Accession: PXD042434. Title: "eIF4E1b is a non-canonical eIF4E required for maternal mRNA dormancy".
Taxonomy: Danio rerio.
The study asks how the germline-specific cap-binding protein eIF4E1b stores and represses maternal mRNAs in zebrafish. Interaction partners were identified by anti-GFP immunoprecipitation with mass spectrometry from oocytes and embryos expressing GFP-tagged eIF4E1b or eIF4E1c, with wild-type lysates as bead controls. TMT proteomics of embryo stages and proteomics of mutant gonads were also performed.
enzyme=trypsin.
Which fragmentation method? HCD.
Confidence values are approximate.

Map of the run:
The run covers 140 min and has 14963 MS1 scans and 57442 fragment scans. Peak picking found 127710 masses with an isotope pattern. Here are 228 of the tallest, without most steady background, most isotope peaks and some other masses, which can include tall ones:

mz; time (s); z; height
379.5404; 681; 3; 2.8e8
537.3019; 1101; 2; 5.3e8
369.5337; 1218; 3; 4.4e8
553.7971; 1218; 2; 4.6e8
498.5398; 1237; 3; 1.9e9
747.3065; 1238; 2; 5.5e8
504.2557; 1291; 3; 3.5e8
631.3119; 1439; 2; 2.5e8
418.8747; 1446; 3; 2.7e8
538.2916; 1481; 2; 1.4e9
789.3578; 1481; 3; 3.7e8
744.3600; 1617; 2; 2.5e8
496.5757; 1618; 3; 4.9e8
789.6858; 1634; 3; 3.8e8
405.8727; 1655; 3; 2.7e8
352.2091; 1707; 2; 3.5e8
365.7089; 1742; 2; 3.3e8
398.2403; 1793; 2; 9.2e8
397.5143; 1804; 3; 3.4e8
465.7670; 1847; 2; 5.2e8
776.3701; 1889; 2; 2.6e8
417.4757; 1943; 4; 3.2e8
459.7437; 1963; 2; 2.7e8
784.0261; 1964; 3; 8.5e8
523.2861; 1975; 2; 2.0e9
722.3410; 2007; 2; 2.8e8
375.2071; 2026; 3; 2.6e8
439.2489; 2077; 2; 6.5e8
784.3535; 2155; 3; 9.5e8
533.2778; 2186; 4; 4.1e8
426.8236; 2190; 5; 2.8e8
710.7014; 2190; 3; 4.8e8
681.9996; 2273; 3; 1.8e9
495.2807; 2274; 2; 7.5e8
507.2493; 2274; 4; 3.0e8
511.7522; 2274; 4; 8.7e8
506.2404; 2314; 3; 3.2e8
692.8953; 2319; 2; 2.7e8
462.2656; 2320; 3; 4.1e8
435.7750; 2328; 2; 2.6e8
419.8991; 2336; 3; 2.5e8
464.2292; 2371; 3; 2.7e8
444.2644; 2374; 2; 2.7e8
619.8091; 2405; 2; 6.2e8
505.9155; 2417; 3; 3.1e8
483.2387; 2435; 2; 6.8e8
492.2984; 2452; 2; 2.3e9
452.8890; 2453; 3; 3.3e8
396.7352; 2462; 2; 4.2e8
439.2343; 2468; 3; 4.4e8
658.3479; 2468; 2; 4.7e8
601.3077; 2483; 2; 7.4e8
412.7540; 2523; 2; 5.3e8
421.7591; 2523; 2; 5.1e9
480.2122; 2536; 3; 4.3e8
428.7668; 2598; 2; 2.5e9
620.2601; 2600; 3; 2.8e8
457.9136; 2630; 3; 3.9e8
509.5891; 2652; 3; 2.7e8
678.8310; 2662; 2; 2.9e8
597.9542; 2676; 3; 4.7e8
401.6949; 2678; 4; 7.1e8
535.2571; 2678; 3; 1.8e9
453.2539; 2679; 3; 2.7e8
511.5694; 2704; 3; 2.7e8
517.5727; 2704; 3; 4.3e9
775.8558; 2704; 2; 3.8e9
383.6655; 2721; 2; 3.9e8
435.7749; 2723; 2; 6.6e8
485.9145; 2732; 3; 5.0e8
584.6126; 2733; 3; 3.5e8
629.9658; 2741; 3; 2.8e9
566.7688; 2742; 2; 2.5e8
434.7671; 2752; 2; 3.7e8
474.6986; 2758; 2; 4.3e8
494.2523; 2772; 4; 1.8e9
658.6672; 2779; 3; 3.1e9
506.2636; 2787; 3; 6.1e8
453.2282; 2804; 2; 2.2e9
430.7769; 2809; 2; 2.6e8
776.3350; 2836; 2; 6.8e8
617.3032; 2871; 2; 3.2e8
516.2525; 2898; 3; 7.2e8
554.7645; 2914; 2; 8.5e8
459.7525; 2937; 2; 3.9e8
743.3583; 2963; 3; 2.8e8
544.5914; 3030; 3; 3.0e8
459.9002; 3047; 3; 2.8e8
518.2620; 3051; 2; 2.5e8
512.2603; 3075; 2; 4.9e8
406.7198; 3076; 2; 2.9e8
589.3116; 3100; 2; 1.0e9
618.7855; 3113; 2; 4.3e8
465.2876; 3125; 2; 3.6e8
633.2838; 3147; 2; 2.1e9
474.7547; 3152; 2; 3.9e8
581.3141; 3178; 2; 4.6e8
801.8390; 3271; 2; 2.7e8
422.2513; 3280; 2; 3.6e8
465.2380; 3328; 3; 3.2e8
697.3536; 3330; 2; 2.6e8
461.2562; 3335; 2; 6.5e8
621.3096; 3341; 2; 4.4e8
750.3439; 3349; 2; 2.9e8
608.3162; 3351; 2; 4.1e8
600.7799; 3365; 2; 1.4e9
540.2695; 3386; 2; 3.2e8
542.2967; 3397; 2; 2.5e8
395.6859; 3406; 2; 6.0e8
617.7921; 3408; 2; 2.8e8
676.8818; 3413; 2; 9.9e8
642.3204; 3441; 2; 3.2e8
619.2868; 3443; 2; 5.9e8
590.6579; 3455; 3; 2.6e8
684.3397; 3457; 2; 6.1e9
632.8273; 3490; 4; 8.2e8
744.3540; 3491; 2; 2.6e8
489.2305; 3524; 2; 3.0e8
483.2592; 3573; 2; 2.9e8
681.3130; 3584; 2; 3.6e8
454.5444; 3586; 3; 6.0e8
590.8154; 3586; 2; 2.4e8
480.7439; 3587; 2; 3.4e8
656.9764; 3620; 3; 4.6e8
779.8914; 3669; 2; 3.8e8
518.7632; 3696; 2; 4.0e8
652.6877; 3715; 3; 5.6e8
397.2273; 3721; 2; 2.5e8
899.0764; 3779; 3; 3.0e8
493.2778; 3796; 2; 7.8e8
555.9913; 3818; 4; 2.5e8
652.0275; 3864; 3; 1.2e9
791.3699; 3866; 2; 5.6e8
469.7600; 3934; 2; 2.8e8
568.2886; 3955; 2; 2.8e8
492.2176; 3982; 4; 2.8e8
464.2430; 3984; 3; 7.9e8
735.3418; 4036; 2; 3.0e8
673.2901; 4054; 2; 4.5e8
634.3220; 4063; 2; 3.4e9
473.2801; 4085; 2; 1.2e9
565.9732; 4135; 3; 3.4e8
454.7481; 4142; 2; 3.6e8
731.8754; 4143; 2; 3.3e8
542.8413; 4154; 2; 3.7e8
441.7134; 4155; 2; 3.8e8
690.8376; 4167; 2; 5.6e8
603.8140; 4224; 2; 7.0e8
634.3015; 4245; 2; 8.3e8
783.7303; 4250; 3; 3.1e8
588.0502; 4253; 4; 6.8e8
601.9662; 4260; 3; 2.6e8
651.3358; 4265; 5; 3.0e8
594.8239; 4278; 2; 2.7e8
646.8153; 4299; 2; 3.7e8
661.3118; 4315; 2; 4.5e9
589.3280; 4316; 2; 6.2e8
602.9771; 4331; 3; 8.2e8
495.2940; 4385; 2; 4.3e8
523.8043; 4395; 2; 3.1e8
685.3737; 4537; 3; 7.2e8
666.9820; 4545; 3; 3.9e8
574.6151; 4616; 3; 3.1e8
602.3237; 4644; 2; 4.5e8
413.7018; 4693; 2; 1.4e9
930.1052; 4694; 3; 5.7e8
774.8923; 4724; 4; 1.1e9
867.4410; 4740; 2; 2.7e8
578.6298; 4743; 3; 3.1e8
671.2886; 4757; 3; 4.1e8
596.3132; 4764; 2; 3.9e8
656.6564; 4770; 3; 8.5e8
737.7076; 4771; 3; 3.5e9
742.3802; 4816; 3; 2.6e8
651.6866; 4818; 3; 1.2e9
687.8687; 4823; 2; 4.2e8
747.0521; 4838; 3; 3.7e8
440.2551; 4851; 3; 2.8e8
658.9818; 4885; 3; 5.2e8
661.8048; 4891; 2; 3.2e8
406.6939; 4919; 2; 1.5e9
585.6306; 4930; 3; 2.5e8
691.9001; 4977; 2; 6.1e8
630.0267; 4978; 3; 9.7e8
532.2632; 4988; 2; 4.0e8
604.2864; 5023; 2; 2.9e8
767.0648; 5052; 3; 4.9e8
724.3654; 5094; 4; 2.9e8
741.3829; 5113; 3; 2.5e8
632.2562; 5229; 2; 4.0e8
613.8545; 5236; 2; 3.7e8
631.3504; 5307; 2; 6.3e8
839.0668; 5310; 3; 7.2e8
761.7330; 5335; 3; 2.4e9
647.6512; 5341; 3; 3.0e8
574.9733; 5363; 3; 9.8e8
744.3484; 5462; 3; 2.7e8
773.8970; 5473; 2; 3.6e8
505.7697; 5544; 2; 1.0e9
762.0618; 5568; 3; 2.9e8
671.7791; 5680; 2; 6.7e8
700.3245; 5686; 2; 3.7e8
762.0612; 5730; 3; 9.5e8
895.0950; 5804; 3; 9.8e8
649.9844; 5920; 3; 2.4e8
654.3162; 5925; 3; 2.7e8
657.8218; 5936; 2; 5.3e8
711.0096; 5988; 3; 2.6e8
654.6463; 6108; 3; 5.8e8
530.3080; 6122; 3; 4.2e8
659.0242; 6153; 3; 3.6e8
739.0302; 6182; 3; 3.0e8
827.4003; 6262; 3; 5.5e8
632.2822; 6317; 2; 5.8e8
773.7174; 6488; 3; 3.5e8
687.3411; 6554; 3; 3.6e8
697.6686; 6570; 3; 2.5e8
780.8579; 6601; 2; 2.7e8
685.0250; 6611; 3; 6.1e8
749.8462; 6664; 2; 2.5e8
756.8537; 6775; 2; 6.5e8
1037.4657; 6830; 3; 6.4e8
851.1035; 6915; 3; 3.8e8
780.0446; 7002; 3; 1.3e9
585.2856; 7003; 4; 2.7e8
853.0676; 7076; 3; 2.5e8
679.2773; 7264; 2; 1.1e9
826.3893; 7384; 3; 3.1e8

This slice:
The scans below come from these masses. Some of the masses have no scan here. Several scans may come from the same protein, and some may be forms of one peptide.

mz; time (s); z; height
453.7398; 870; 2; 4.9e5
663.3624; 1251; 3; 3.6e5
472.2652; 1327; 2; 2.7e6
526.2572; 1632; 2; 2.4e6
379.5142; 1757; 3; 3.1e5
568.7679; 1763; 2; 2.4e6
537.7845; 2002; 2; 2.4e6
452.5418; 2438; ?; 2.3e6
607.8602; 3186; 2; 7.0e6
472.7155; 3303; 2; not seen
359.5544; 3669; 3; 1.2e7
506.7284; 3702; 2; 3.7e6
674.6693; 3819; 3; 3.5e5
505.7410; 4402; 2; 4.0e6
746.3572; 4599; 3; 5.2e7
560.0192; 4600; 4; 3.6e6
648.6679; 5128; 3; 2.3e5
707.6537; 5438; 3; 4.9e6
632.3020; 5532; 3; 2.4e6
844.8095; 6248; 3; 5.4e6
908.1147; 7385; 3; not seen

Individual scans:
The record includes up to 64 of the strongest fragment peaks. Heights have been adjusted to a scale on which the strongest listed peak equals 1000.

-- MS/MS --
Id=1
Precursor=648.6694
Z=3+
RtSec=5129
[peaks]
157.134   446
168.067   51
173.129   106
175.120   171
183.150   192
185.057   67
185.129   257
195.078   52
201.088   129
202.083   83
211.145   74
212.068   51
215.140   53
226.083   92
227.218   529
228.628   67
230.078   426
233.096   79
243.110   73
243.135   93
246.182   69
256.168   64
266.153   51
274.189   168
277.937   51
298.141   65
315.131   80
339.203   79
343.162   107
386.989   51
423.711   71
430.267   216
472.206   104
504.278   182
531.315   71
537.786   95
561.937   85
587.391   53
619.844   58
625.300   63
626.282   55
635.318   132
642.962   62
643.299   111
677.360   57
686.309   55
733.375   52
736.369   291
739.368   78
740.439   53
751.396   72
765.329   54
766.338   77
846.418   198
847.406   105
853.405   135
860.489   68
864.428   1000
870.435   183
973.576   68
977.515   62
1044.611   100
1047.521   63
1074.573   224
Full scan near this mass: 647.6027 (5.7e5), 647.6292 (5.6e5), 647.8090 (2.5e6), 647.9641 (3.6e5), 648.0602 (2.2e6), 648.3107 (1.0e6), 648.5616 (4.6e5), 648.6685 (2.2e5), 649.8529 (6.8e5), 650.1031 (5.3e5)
First choice: ALAENSGLNPIQTMTEVR
Match confidence: 99%
From: T-complex protein 1 subunit epsilon (cct5, Q6NVI6)
Fragment assignments:
175.120: y1
274.189: y2
504.278: y4
635.318: y5
736.369: y6
864.428: y7
977.515: y8
1074.573: y9
537.786: y9(2+)
185.129: b2
256.168: b3
643.299: b7
870.435: b9
846.418: y7-18
847.406: y7-17
423.711: y7-18(2+)
625.300: b7-18
626.282: b7-17
739.368: b8-17
853.405: b9-17
157.134: a2
183.150: internal-PI-28
201.088: internal-AE
202.083: internal-NS
211.145: internal-PI
233.096: internal-TM
315.131: internal-AEN
339.203: internal-PIQ

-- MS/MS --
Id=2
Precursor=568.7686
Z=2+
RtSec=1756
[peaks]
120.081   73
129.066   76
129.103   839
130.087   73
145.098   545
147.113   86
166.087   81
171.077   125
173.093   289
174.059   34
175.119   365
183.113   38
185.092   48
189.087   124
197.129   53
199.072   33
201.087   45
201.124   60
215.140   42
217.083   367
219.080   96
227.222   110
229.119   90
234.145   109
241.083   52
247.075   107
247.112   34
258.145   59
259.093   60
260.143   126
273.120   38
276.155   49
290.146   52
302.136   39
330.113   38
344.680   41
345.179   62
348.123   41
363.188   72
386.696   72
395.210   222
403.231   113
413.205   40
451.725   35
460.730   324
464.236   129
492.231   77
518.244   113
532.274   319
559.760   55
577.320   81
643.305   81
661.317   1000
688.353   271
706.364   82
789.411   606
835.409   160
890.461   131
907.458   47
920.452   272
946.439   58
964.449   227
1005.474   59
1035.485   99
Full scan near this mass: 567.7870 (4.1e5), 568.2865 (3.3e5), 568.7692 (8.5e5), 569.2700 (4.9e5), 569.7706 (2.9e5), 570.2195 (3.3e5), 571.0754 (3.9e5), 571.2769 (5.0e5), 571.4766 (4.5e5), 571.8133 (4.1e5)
First choice: TAEEELTESK
Match confidence: 99%
From: Protein disulfide-isomerase TMX3 isoform X2 (tmx3b, A0AC58IQI6)
Fragment assignments:
147.113: y1
234.145: y2
363.188: y3
464.236: y4
577.320: y5
706.364: y6
835.409: y7
964.449: y8
1035.485: y9
518.244: y9(2+)
173.093: b2
302.136: b3
129.103: y1-18
130.087: y1-17
345.179: y3-18
688.353: y6-18
344.680: y6-18(2+)
946.439: y8-18
145.098: a2
559.760: prec-18(2+)

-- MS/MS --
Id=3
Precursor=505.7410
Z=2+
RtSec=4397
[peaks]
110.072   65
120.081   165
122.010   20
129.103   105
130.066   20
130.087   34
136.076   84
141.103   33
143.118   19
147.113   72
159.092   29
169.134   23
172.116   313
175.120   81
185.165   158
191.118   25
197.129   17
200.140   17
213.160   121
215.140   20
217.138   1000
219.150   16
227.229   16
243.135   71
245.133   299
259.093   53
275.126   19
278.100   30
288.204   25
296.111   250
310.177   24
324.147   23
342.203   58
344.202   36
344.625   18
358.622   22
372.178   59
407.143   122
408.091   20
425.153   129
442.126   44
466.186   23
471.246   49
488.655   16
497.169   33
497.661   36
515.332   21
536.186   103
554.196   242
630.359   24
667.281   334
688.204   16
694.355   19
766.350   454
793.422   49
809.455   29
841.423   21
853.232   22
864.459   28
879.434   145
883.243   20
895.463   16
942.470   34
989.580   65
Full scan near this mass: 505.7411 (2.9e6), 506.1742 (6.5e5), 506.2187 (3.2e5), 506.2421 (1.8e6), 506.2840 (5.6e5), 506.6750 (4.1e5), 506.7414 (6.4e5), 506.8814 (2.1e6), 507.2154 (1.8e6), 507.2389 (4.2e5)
First choice: MLVIEEC[+45.9877]K
Match confidence: 90%
From: T-complex protein 1 subunit epsilon (cct5, Q6NVI6)
Fragment assignments:
147.113: y1
296.111: y2
425.153: y3
554.196: y4
667.281: y5
766.350: y6
879.434: y7
245.133: b2
344.202: b3
129.103: y1-18
130.087: y1-17
278.100: y2-18
407.143: y3-18
536.186: y4-18
217.138: a2
185.165: internal-LV-28
213.160: internal-LV
215.140: internal-IE-28
243.135: internal-IE
259.093: internal-EE
342.203: internal-VIE
372.178: internal-IEE
408.091: internal-EEC[+45.9877]
471.246: internal-VIEE
Probable co-eluting peptide: FAYDNLIR (2+, m/z 506.27): y1 175.120, y2 288.204, y4 515.332, y5 630.359, y6 793.422, y7 864.459

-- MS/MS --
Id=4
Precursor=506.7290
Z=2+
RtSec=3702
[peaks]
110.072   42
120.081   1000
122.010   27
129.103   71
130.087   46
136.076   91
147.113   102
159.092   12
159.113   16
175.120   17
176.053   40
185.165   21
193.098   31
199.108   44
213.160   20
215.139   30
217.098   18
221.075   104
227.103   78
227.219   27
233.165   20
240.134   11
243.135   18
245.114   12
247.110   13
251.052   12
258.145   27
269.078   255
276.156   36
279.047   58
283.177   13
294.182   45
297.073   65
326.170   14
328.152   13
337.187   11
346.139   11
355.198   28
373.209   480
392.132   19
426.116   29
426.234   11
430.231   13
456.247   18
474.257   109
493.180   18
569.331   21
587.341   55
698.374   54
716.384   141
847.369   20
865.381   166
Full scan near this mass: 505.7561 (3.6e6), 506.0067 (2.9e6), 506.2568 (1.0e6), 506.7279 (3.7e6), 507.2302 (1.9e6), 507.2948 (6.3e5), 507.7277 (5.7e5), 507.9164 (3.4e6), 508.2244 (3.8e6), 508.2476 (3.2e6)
First choice: FC[+45.9877]ELTPEK
Match confidence: 90%
From: T-complex protein 1 subunit epsilon (cct5, Q6NVI6)
Fragment assignments:
147.113: y1
276.156: y2
373.209: y3
474.257: y4
587.341: y5
716.384: y6
865.381: y7
297.073: b2
426.116: b3
129.103: y1-18
130.087: y1-17
258.145: y2-18
355.198: y3-18
456.247: y4-18
569.331: y5-18
698.374: y6-18
847.369: y7-18
269.078: a2
199.108: internal-TP
215.139: internal-LT
227.103: internal-PE
243.135: internal-EL
251.052: internal-C[+45.9877]E-28
279.047: internal-C[+45.9877]E
328.152: internal-TPE
392.132: internal-C[+45.9877]EL
493.180: internal-C[+45.9877]ELT
120.081: immonium F

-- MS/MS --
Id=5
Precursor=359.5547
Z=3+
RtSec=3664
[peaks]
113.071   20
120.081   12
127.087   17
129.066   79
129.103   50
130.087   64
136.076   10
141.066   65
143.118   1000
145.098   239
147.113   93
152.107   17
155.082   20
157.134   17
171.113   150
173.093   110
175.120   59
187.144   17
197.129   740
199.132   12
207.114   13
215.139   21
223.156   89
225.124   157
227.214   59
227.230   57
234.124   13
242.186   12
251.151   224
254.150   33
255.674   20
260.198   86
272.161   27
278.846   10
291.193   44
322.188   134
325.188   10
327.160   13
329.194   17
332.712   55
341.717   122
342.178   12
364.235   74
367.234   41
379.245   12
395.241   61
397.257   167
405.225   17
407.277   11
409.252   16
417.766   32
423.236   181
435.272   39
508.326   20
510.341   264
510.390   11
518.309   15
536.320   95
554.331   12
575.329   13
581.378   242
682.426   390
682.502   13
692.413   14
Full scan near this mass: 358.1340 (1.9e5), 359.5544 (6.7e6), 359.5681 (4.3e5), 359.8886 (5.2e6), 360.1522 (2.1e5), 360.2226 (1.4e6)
First choice: not identified

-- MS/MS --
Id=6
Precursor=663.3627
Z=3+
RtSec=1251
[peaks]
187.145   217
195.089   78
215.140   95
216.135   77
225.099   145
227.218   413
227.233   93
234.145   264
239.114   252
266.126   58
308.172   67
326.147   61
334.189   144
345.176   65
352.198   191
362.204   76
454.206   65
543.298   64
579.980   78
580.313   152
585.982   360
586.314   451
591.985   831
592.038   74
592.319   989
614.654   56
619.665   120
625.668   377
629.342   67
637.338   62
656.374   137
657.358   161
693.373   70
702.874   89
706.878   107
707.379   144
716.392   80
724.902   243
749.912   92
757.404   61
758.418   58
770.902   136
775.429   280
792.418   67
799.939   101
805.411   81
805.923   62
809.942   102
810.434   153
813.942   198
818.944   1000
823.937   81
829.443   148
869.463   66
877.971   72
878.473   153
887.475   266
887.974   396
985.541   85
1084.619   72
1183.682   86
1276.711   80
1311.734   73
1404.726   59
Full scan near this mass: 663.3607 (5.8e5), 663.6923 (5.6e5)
First choice: LTHSTHQVVRPELQQSK
Match confidence: 99%
From: FinTRIM family, member 86 isoform X1 (ftr86, A0ACD6B6H2)
Fragment assignments:
234.145: y2
362.204: y3
829.443: y7
985.541: y8
1084.619: y9
1183.682: y10
1311.734: y11
656.374: y11(2+)
724.902: y12(2+)
775.429: y13(2+)
818.944: y14(2+)
887.475: y15(2+)
591.985: y15(3+)
625.668: y16(3+)
215.140: b2
352.198: b3
693.373: b12(2+)
749.912: b13(2+)
813.942: b14(2+)
877.971: b15(2+)
216.135: y2-18
345.176: y3-17
716.392: y12-17(2+)
809.942: y14-18(2+)
810.434: y14-17(2+)
878.473: y15-18(2+)
334.189: b3-18
869.463: b15-17(2+)
187.145: a2
657.358: prec-18(3+)
225.099: internal-HS
239.114: internal-TH
266.126: internal-HQ
326.147: internal-THS
454.206: internal-STHQ
592.319: y15(3+) M+1
887.974: y15(2+) M+1

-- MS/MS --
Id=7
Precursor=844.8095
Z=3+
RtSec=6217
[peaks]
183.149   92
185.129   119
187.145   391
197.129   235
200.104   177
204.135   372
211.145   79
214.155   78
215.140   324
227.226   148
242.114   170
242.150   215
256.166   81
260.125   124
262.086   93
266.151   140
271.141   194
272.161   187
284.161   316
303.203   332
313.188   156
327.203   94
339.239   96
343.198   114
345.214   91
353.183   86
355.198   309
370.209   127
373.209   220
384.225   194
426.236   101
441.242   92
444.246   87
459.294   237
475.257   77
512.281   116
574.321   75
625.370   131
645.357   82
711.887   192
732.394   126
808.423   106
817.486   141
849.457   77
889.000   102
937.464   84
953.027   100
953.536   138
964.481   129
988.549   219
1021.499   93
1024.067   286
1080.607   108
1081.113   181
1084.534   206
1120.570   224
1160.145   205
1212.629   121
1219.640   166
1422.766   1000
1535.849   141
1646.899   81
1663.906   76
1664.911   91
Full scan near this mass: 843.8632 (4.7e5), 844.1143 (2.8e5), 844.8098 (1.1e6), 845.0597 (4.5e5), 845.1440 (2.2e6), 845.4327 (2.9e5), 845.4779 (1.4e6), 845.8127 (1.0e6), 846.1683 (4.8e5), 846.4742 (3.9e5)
First choice: unidentified

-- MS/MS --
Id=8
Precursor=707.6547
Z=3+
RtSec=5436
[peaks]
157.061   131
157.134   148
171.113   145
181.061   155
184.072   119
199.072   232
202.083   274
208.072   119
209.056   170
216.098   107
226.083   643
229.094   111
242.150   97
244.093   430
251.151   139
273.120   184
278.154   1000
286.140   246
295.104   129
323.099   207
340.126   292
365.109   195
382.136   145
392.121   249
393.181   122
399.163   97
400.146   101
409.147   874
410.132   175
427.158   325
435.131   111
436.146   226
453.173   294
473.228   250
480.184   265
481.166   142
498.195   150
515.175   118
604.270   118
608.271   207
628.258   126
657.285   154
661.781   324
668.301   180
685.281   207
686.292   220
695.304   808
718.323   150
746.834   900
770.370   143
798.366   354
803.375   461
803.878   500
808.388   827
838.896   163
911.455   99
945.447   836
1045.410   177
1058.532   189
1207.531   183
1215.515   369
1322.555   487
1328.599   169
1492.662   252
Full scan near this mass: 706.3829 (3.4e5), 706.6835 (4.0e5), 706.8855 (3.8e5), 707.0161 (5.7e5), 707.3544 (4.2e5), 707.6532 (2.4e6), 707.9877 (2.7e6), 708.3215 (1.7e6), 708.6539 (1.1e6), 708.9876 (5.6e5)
First choice: ENNSALGIDC[+45.9877]LHLSTNDMK
Match confidence: 90%
From: T-complex protein 1 subunit epsilon (cct5, Q6NVI6)
Fragment assignments:
278.154: y2
393.181: y3
608.271: y5
695.304: y6
808.388: y7
945.447: y8
473.228: y8(2+)
1058.532: y9
1207.531: y10
604.270: y10(2+)
1322.555: y11
661.781: y11(2+)
718.323: y12(2+)
1492.662: y13
746.834: y13(2+)
803.375: y14(2+)
838.896: y15(2+)
244.093: b2
657.285: b12(2+)
226.083: b2-18
340.126: b3-18
427.158: b4-18
498.195: b5-18
668.301: b7-18
1045.410: b10-18
216.098: a2
171.113: internal-LG
184.072: internal-NS-18
202.083: internal-NS
229.094: internal-NN
242.150: internal-ALG
251.151: internal-LH
273.120: internal-NSA
286.140: internal-GID
400.146: internal-C[+45.9877]LH
515.175: internal-DC[+45.9877]LH
803.878: y14(2+) M+1

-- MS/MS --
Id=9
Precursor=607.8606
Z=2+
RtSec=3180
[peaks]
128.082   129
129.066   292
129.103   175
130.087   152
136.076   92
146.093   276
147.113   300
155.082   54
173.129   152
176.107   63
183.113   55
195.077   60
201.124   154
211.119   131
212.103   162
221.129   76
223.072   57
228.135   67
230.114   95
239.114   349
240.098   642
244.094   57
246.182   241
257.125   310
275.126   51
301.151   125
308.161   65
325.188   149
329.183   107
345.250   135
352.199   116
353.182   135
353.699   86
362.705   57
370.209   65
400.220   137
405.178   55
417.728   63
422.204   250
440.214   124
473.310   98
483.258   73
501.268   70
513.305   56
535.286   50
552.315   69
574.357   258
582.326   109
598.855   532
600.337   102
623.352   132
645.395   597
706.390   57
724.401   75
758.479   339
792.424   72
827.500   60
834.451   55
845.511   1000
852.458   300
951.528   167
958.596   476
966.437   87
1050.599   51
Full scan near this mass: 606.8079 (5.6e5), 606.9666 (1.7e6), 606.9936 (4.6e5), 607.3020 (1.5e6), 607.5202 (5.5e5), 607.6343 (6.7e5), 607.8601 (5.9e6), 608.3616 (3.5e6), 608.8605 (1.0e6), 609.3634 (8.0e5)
First choice: QQISLATQVVK
Match confidence: 99%
From: T-complex protein 1 subunit epsilon (cct5, Q6NVI6)
Fragment assignments:
147.113: y1
246.182: y2
345.250: y3
473.310: y4
574.357: y5
645.395: y6
758.479: y7
845.511: y8
958.596: y9
257.125: b2
370.209: b3
129.103: y1-18
130.087: y1-17
827.500: y8-18
239.114: b2-18
240.098: b2-17
352.199: b3-18
353.182: b3-17
440.214: b4-17
552.315: b5-18
623.352: b6-18
724.401: b7-18
852.458: b8-18
951.528: b9-18
1050.599: b10-18
598.855: prec-18(2+)
173.129: internal-IS-28
183.113: internal-IS-18
201.124: internal-IS
212.103: internal-TQ-18
228.135: internal-QV
230.114: internal-TQ
301.151: internal-ATQ
329.183: internal-QIS
400.220: internal-ATQV

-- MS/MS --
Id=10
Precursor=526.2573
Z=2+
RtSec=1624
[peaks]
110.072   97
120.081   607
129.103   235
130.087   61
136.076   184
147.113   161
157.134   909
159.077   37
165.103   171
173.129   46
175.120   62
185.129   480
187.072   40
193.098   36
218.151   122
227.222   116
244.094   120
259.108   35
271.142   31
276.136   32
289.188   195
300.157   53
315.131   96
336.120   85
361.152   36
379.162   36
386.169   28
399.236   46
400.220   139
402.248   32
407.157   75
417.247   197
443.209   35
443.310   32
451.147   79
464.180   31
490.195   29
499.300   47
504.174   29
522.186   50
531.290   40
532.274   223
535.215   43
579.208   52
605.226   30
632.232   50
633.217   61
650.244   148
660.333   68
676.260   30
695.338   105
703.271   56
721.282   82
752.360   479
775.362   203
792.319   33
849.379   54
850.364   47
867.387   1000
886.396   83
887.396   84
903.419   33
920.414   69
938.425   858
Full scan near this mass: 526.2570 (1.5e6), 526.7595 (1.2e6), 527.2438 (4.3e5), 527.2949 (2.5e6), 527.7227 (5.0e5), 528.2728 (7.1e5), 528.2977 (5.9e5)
First choice: IADGYDQAAK
Match confidence: 99%
From: T-complex protein 1 subunit epsilon (cct5, Q6NVI6)
Fragment assignments:
147.113: y1
218.151: y2
289.188: y3
417.247: y4
532.274: y5
695.338: y6
752.360: y7
867.387: y8
938.425: y9
185.129: b2
300.157: b3
129.103: y1-18
130.087: y1-17
399.236: y4-18
400.220: y4-17
849.379: y8-18
850.364: y8-17
920.414: y9-18
887.396: b9-18
157.134: a2
159.077: internal-AD-28
187.072: internal-AD
244.094: internal-DQ
271.142: internal-QAA
315.131: internal-DQA
336.120: internal-DGY
386.169: internal-DQAA
407.157: internal-YDQ
451.147: internal-DGYD
464.180: internal-GYDQ
136.076: immonium Y

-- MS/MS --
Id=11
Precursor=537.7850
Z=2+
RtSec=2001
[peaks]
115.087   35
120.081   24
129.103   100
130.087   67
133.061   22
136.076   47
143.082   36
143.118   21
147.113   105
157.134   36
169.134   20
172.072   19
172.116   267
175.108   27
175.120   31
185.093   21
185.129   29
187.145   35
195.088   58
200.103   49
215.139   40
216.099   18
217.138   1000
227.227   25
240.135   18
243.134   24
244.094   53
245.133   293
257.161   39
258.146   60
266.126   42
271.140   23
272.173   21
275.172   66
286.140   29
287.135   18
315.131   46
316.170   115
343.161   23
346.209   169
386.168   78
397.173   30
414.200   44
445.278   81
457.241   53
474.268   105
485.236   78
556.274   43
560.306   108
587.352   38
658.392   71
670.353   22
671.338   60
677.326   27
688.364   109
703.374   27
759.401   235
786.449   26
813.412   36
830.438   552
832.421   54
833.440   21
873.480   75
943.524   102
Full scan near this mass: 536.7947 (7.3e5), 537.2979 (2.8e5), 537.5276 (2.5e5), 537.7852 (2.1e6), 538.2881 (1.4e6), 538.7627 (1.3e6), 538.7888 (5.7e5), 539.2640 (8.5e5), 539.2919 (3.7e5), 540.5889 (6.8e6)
First choice: MLAAQDVAQK
Match confidence: 99%
From: Small ribosomal subunit protein uS11 (rps14, Q6PBW3)
Fragment assignments:
147.113: y1
275.172: y2
346.209: y3
445.278: y4
560.306: y5
688.364: y6
759.401: y7
830.438: y8
943.524: y9
245.133: b2
316.170: b3
129.103: y1-18
130.087: y1-17
257.161: y2-18
258.146: y2-17
670.353: y6-18
671.338: y6-17
813.412: y8-17
217.138: a2
115.087: internal-AA-28
143.082: internal-AA
157.134: internal-LA-28
185.129: internal-LA
200.103: internal-AQ
216.099: internal-QD-28
244.094: internal-QD
271.140: internal-AAQ
286.140: internal-DVA
315.131: internal-AQD
343.161: internal-QDV
386.168: internal-AAQD
414.200: internal-AQDV

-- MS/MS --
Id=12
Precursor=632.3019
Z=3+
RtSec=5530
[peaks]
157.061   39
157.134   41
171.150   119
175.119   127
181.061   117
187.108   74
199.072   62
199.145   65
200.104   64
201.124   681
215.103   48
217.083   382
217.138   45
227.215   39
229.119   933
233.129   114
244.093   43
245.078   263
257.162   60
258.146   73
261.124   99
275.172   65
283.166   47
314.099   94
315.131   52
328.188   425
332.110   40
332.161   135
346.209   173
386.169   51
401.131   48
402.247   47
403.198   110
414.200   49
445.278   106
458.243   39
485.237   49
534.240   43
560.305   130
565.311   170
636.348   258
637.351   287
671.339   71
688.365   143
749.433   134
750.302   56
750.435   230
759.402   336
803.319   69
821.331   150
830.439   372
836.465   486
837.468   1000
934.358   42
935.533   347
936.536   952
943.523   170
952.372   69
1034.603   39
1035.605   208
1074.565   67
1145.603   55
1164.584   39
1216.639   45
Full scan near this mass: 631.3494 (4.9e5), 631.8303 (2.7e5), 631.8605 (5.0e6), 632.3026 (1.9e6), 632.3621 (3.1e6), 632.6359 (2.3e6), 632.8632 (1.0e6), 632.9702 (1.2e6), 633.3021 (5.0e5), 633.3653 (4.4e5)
Relative to scan 11, this peptide measures about 820.33 Da heavier. Shared peaks include scan 11's y2, y3, y4, y5, y6, y7, y8 and y9.
First choice: DESSPYAAMLAAQDVAQK
Match confidence: 99%
From: Small ribosomal subunit protein uS11 (rps14, Q6PBW3)
Fragment assignments:
275.172: y2
346.209: y3
445.278: y4
560.305: y5
688.365: y6
759.402: y7
830.439: y8
943.523: y9
1074.565: y10
1145.603: y11
1216.639: y12
245.078: b2
332.110: b3
750.302: b7
821.331: b8
952.372: b9
257.162: y2-18
258.146: y2-17
671.339: y6-17
314.099: b3-18
401.131: b4-18
803.319: b8-18
934.358: b9-18
217.083: a2
315.131: internal-AQD
332.161: internal-PYA
386.169: internal-AAQD
403.198: internal-PYAA
414.200: internal-AQDV
534.240: internal-PYAAM

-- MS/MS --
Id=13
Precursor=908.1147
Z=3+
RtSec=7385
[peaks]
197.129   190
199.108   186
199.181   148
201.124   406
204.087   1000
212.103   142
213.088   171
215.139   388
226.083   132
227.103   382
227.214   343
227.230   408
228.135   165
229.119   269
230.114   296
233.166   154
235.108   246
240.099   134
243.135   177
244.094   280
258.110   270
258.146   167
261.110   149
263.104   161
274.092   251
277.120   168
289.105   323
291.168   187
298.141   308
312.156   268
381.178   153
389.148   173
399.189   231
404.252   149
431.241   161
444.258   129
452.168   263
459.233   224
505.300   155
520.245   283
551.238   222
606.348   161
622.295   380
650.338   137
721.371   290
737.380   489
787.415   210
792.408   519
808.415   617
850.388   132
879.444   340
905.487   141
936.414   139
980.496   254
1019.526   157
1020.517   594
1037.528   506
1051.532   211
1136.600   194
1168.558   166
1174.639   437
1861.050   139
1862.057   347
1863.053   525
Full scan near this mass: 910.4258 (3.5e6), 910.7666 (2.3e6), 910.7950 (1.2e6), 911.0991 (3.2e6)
First choice: IGDSFPVDPNNTESLVQTAMTTLGSK
Match confidence: 90%
From: T-complex protein 1 subunit epsilon (cct5, Q6NVI6)
Fragment assignments:
291.168: y3
404.252: y4
505.300: y5
606.348: y6
737.380: y7
1037.528: y10
1136.600: y11
520.245: b5
1019.526: y10-18
1020.517: y10-17
258.146: a3
312.156: internal-PVD

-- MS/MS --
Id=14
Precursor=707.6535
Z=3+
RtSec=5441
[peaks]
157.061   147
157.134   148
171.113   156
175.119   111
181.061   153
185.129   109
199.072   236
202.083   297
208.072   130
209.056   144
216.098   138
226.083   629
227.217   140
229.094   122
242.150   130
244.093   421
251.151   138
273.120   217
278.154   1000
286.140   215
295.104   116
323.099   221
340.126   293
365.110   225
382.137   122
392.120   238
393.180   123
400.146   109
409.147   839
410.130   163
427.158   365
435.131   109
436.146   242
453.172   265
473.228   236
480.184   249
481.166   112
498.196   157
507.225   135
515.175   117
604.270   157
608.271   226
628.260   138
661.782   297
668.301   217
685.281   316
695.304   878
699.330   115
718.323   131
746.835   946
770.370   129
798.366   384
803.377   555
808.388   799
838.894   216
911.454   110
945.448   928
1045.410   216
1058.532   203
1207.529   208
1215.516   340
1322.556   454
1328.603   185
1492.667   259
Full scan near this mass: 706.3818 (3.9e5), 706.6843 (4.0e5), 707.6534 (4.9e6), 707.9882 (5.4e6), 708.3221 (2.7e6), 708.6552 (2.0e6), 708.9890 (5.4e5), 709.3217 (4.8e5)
Same precursor as scan 8 and at about the same time. Recurring here: scan 8's y10(2+), y11, y11(2+), y12(2+), y13, y13(2+), y14(2+) and y15(2+).
First choice: ENNSALGIDC[+45.9877]LHLSTNDMK
Match confidence: 90%
From: T-complex protein 1 subunit epsilon (cct5, Q6NVI6)
Fragment assignments:
278.154: y2
393.180: y3
507.225: y4
608.271: y5
695.304: y6
808.388: y7
945.448: y8
473.228: y8(2+)
1058.532: y9
1207.529: y10
604.270: y10(2+)
1322.556: y11
661.782: y11(2+)
718.323: y12(2+)
1492.667: y13
746.835: y13(2+)
803.377: y14(2+)
838.894: y15(2+)
244.093: b2
226.083: b2-18
340.126: b3-18
427.158: b4-18
498.196: b5-18
668.301: b7-18
1045.410: b10-18
216.098: a2
157.134: internal-AL-28
171.113: internal-LG
185.129: internal-AL
202.083: internal-NS
229.094: internal-NN
242.150: internal-ALG
251.151: internal-LH
273.120: internal-NSA
286.140: internal-GID
400.146: internal-C[+45.9877]LH
515.175: internal-DC[+45.9877]LH

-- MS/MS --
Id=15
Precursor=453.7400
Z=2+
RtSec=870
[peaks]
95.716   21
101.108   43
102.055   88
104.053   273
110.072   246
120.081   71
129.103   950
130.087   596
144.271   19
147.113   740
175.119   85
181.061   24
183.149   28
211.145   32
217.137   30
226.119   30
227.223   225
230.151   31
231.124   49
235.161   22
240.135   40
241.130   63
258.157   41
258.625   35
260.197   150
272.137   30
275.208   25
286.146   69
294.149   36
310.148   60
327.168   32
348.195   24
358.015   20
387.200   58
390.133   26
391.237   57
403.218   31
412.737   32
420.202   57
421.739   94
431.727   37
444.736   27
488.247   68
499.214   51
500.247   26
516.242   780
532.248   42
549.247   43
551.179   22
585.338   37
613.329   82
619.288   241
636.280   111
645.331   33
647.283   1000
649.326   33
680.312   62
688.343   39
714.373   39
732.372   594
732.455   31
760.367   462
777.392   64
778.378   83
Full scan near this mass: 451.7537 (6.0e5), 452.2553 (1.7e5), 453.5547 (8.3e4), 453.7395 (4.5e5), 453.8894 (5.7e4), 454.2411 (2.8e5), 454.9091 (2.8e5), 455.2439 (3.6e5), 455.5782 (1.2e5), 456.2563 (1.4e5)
First choice: TREEMLK
Match confidence: 99%
From: FinTRIM family, member 86 isoform X1 (ftr86, A0ACD6B6H2)
Fragment assignments:
147.113: y1
260.197: y2
391.237: y3
649.326: y5
403.218: y6(2+)
258.157: b2
387.200: b3
516.242: b4
258.625: b4(2+)
647.283: b5
760.367: b6
129.103: y1-18
130.087: y1-17
241.130: b2-17
499.214: b4-17
488.247: a4
619.288: a5
732.372: a6
444.736: prec-18(2+)
390.133: internal-EEM
101.108: immonium K
102.055: immonium E
104.053: immonium M

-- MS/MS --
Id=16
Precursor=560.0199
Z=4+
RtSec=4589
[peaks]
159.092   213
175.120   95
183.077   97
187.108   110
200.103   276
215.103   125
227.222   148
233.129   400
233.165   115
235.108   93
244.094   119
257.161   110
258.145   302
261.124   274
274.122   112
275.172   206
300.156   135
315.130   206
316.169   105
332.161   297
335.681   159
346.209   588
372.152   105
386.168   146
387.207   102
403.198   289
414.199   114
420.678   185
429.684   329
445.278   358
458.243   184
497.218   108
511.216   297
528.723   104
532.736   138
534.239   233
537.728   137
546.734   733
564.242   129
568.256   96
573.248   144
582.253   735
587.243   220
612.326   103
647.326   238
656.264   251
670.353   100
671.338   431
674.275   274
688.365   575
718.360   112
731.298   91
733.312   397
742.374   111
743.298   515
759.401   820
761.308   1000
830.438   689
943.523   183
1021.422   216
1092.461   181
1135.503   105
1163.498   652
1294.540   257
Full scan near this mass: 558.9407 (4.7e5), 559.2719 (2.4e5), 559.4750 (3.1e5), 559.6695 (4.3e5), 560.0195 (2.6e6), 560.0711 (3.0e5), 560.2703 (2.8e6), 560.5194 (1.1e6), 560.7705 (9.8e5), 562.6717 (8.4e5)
Compared with scan 12, this peptide measures about 342.17 Da heavier. Recurring here: scan 12's y2, y3, y4, y6, y7, y8 and y9. Shifted by that mass: scan 12's b2 to 587.243 (b5 here), b3 to 674.275 (b6 here), b7 to 1092.461 (b10 here), b8 to 1163.498 (b11 here), b9 to 1294.540 (b12 here).
First choice: ADRDESSPYAAMLAAQDVAQK
Match confidence: 99%
From: Small ribosomal subunit protein uS11 (rps14, Q6PBW3)
Fragment assignments:
275.172: y2
346.209: y3
445.278: y4
688.365: y6
759.401: y7
830.438: y8
943.523: y9
587.243: b5
674.275: b6
761.308: b7
429.684: b8(2+)
1021.422: b9
511.216: b9(2+)
1092.461: b10
546.734: b10(2+)
1163.498: b11
582.253: b11(2+)
1294.540: b12
257.161: y2-18
258.145: y2-17
670.353: y6-18
671.338: y6-17
335.681: y6-18(2+)
742.374: y7-17
656.264: b6-18
743.298: b7-18
372.152: b7-18(2+)
420.678: b8-18(2+)
537.728: b10-18(2+)
573.248: b11-18(2+)
733.312: a7
1135.503: a11
187.108: internal-DV-28
200.103: internal-AQ
215.103: internal-DV
233.129: internal-PY-28
235.108: internal-YA
244.094: internal-QD
261.124: internal-PY
274.122: internal-AAM
315.130: internal-AQD
316.169: internal-AML
332.161: internal-PYA
386.168: internal-AAQD
387.207: internal-AAML
403.198: internal-PYAA
414.199: internal-AQDV
534.239: internal-PYAAM
647.326: internal-PYAAML

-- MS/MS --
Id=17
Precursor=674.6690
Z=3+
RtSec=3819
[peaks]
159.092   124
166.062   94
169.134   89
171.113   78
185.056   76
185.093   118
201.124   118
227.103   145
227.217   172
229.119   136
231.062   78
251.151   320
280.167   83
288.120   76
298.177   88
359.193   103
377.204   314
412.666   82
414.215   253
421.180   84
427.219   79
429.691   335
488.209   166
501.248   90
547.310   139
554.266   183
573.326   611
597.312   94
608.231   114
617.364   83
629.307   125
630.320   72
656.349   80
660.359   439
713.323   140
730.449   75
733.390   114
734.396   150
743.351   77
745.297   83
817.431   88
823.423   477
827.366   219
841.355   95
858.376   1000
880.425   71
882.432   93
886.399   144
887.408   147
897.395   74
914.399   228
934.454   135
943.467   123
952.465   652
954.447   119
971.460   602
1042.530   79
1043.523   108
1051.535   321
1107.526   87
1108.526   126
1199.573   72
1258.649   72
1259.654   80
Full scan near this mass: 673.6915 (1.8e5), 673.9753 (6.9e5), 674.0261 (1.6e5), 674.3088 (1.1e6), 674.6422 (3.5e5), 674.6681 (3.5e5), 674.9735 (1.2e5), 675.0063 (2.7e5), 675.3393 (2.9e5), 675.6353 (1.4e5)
First choice: none found
Some peaks fit a peptide that may have been co-isolated: DDTRPGANSPEM(+15.99)WSEAIK (3+, m/z 673.98): b2 231.062, b4 488.209, y5 547.310, b7 713.323, y6 733.390, b8 827.366, y7 880.425, b9 914.399

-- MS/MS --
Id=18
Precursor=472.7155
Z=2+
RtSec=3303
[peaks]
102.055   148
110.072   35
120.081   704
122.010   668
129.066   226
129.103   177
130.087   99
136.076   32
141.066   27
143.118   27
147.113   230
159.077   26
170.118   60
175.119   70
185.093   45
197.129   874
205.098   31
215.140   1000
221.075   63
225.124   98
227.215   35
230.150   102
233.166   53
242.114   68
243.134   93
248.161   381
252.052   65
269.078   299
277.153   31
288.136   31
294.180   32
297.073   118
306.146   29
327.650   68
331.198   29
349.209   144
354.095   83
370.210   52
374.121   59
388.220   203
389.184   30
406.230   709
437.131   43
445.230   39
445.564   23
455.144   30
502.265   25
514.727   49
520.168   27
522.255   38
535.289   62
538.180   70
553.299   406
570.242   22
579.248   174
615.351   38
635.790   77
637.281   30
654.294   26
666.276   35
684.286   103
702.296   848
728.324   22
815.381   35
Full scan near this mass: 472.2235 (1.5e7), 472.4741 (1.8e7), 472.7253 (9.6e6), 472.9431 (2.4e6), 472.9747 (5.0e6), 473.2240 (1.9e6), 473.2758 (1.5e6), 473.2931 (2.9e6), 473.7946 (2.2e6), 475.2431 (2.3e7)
First choice: EIC[+45.9877]FGTTK
Match confidence: 90%
From: T-complex protein 1 subunit epsilon (cct5, Q6NVI6)
Fragment assignments:
147.113: y1
248.161: y2
349.209: y3
406.230: y4
553.299: y5
277.153: y5(2+)
702.296: y6
815.381: y7
243.134: b2
129.103: y1-18
130.087: y1-17
230.150: y2-18
331.198: y3-18
388.220: y4-18
535.289: y5-18
684.286: y6-18
225.124: b2-18
374.121: b3-18
102.055: a1
215.140: a2
141.066: internal-GT-18
159.077: internal-GT
205.098: internal-FG
269.078: internal-C[+45.9877]F-28
288.136: internal-FGT-18
297.073: internal-C[+45.9877]F
306.146: internal-FGT
354.095: internal-C[+45.9877]FG
455.144: internal-C[+45.9877]FGT
120.081: immonium F

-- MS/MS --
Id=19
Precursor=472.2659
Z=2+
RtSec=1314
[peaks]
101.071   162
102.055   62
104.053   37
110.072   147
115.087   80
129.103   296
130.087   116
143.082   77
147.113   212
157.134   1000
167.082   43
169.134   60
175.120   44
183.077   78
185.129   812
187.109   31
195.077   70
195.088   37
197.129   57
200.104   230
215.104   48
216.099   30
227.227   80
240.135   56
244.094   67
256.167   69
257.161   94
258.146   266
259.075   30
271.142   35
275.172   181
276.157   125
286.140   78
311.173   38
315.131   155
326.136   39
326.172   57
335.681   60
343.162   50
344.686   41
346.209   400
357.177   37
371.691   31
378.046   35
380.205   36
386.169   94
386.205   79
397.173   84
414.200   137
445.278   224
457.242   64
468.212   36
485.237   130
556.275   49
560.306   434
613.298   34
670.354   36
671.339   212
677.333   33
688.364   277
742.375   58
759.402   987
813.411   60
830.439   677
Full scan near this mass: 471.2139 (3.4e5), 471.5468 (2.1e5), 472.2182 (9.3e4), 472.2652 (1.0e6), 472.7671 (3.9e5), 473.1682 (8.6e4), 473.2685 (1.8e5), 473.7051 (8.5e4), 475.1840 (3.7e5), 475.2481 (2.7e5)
Compared with scan 11, this peptide measures about 131.04 Da lighter. Shared peaks include scan 11's y1, y2, y3, y4, y5, y6, y7 and y8. Shifted by that mass: scan 11's b3 to 185.129 (b2 here).
First choice: LAAQDVAQK
Match confidence: 99%
From: Small ribosomal subunit protein uS11 (rps14, Q6PBW3)
Fragment assignments:
147.113: y1
275.172: y2
346.209: y3
445.278: y4
560.306: y5
688.364: y6
344.686: y6(2+)
759.402: y7
380.205: y7(2+)
830.439: y8
185.129: b2
256.167: b3
129.103: y1-18
130.087: y1-17
257.161: y2-18
258.146: y2-17
670.354: y6-18
671.339: y6-17
335.681: y6-18(2+)
742.375: y7-17
371.691: y7-17(2+)
813.411: y8-17
157.134: a2
115.087: internal-AA-28
143.082: internal-AA
187.109: internal-DV-28
200.104: internal-AQ
215.104: internal-DV
216.099: internal-QD-28
244.094: internal-QD
271.142: internal-AAQ
286.140: internal-DVA
315.131: internal-AQD
343.162: internal-QDV
386.169: internal-AAQD
414.200: internal-AQDV
101.071: immonium Q

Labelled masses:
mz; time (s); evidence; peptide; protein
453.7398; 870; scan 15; TREEMLK; ftr86
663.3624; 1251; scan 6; LTHSTHQVVRPELQQSK; ftr86
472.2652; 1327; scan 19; LAAQDVAQK; rps14
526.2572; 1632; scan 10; IADGYDQAAK; cct5
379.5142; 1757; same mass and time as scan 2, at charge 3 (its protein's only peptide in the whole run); TAEEELTESK; tmx3b (rests on one peptide)
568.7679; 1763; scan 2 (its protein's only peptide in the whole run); TAEEELTESK; tmx3b (rests on one peptide)
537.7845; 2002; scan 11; MLAAQDVAQK; rps14
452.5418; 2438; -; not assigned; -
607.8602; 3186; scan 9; QQISLATQVVK; cct5
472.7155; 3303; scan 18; EIC[+45.9877]FGTTK; cct5
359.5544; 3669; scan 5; not assigned; -
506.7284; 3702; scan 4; FC[+45.9877]ELTPEK; cct5
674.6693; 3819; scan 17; not assigned; -
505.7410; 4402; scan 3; MLVIEEC[+45.9877]K; cct5
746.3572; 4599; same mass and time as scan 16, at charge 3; ADRDESSPYAAMLAAQDVAQK; rps14
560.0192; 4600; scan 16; ADRDESSPYAAMLAAQDVAQK; rps14
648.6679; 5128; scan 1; ALAENSGLNPIQTMTEVR; cct5
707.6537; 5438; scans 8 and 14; ENNSALGIDC[+45.9877]LHLSTNDMK; cct5
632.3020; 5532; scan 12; DESSPYAAMLAAQDVAQK; rps14
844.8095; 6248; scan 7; not assigned; -
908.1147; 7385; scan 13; IGDSFPVDPNNTESLVQTAMTTLGSK; cct5

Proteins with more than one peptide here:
- Scans 1, 3, 4, 8, 9, 10, 13, 14 and 18: 8 peptides of T-complex protein 1 subunit epsilon (cct5, Q6NVI6). These scans cover residues 133-142, 151-176, 345-352, 361-368, 371-378, 461-478, 484-502 and 515-525 of its 541 residues.
- Scans 6 and 15: 2 peptides of FinTRIM family, member 86 isoform X1 (ftr86, A0ACD6B6H2). These scans cover residues 132-148 and 388-394 of its 577 residues.
- Scans 11, 12, 16 and 19: 4 peptides of Small ribosomal subunit protein uS11 (rps14, Q6PBW3). These scans cover residues 64-84 of its 151 residues.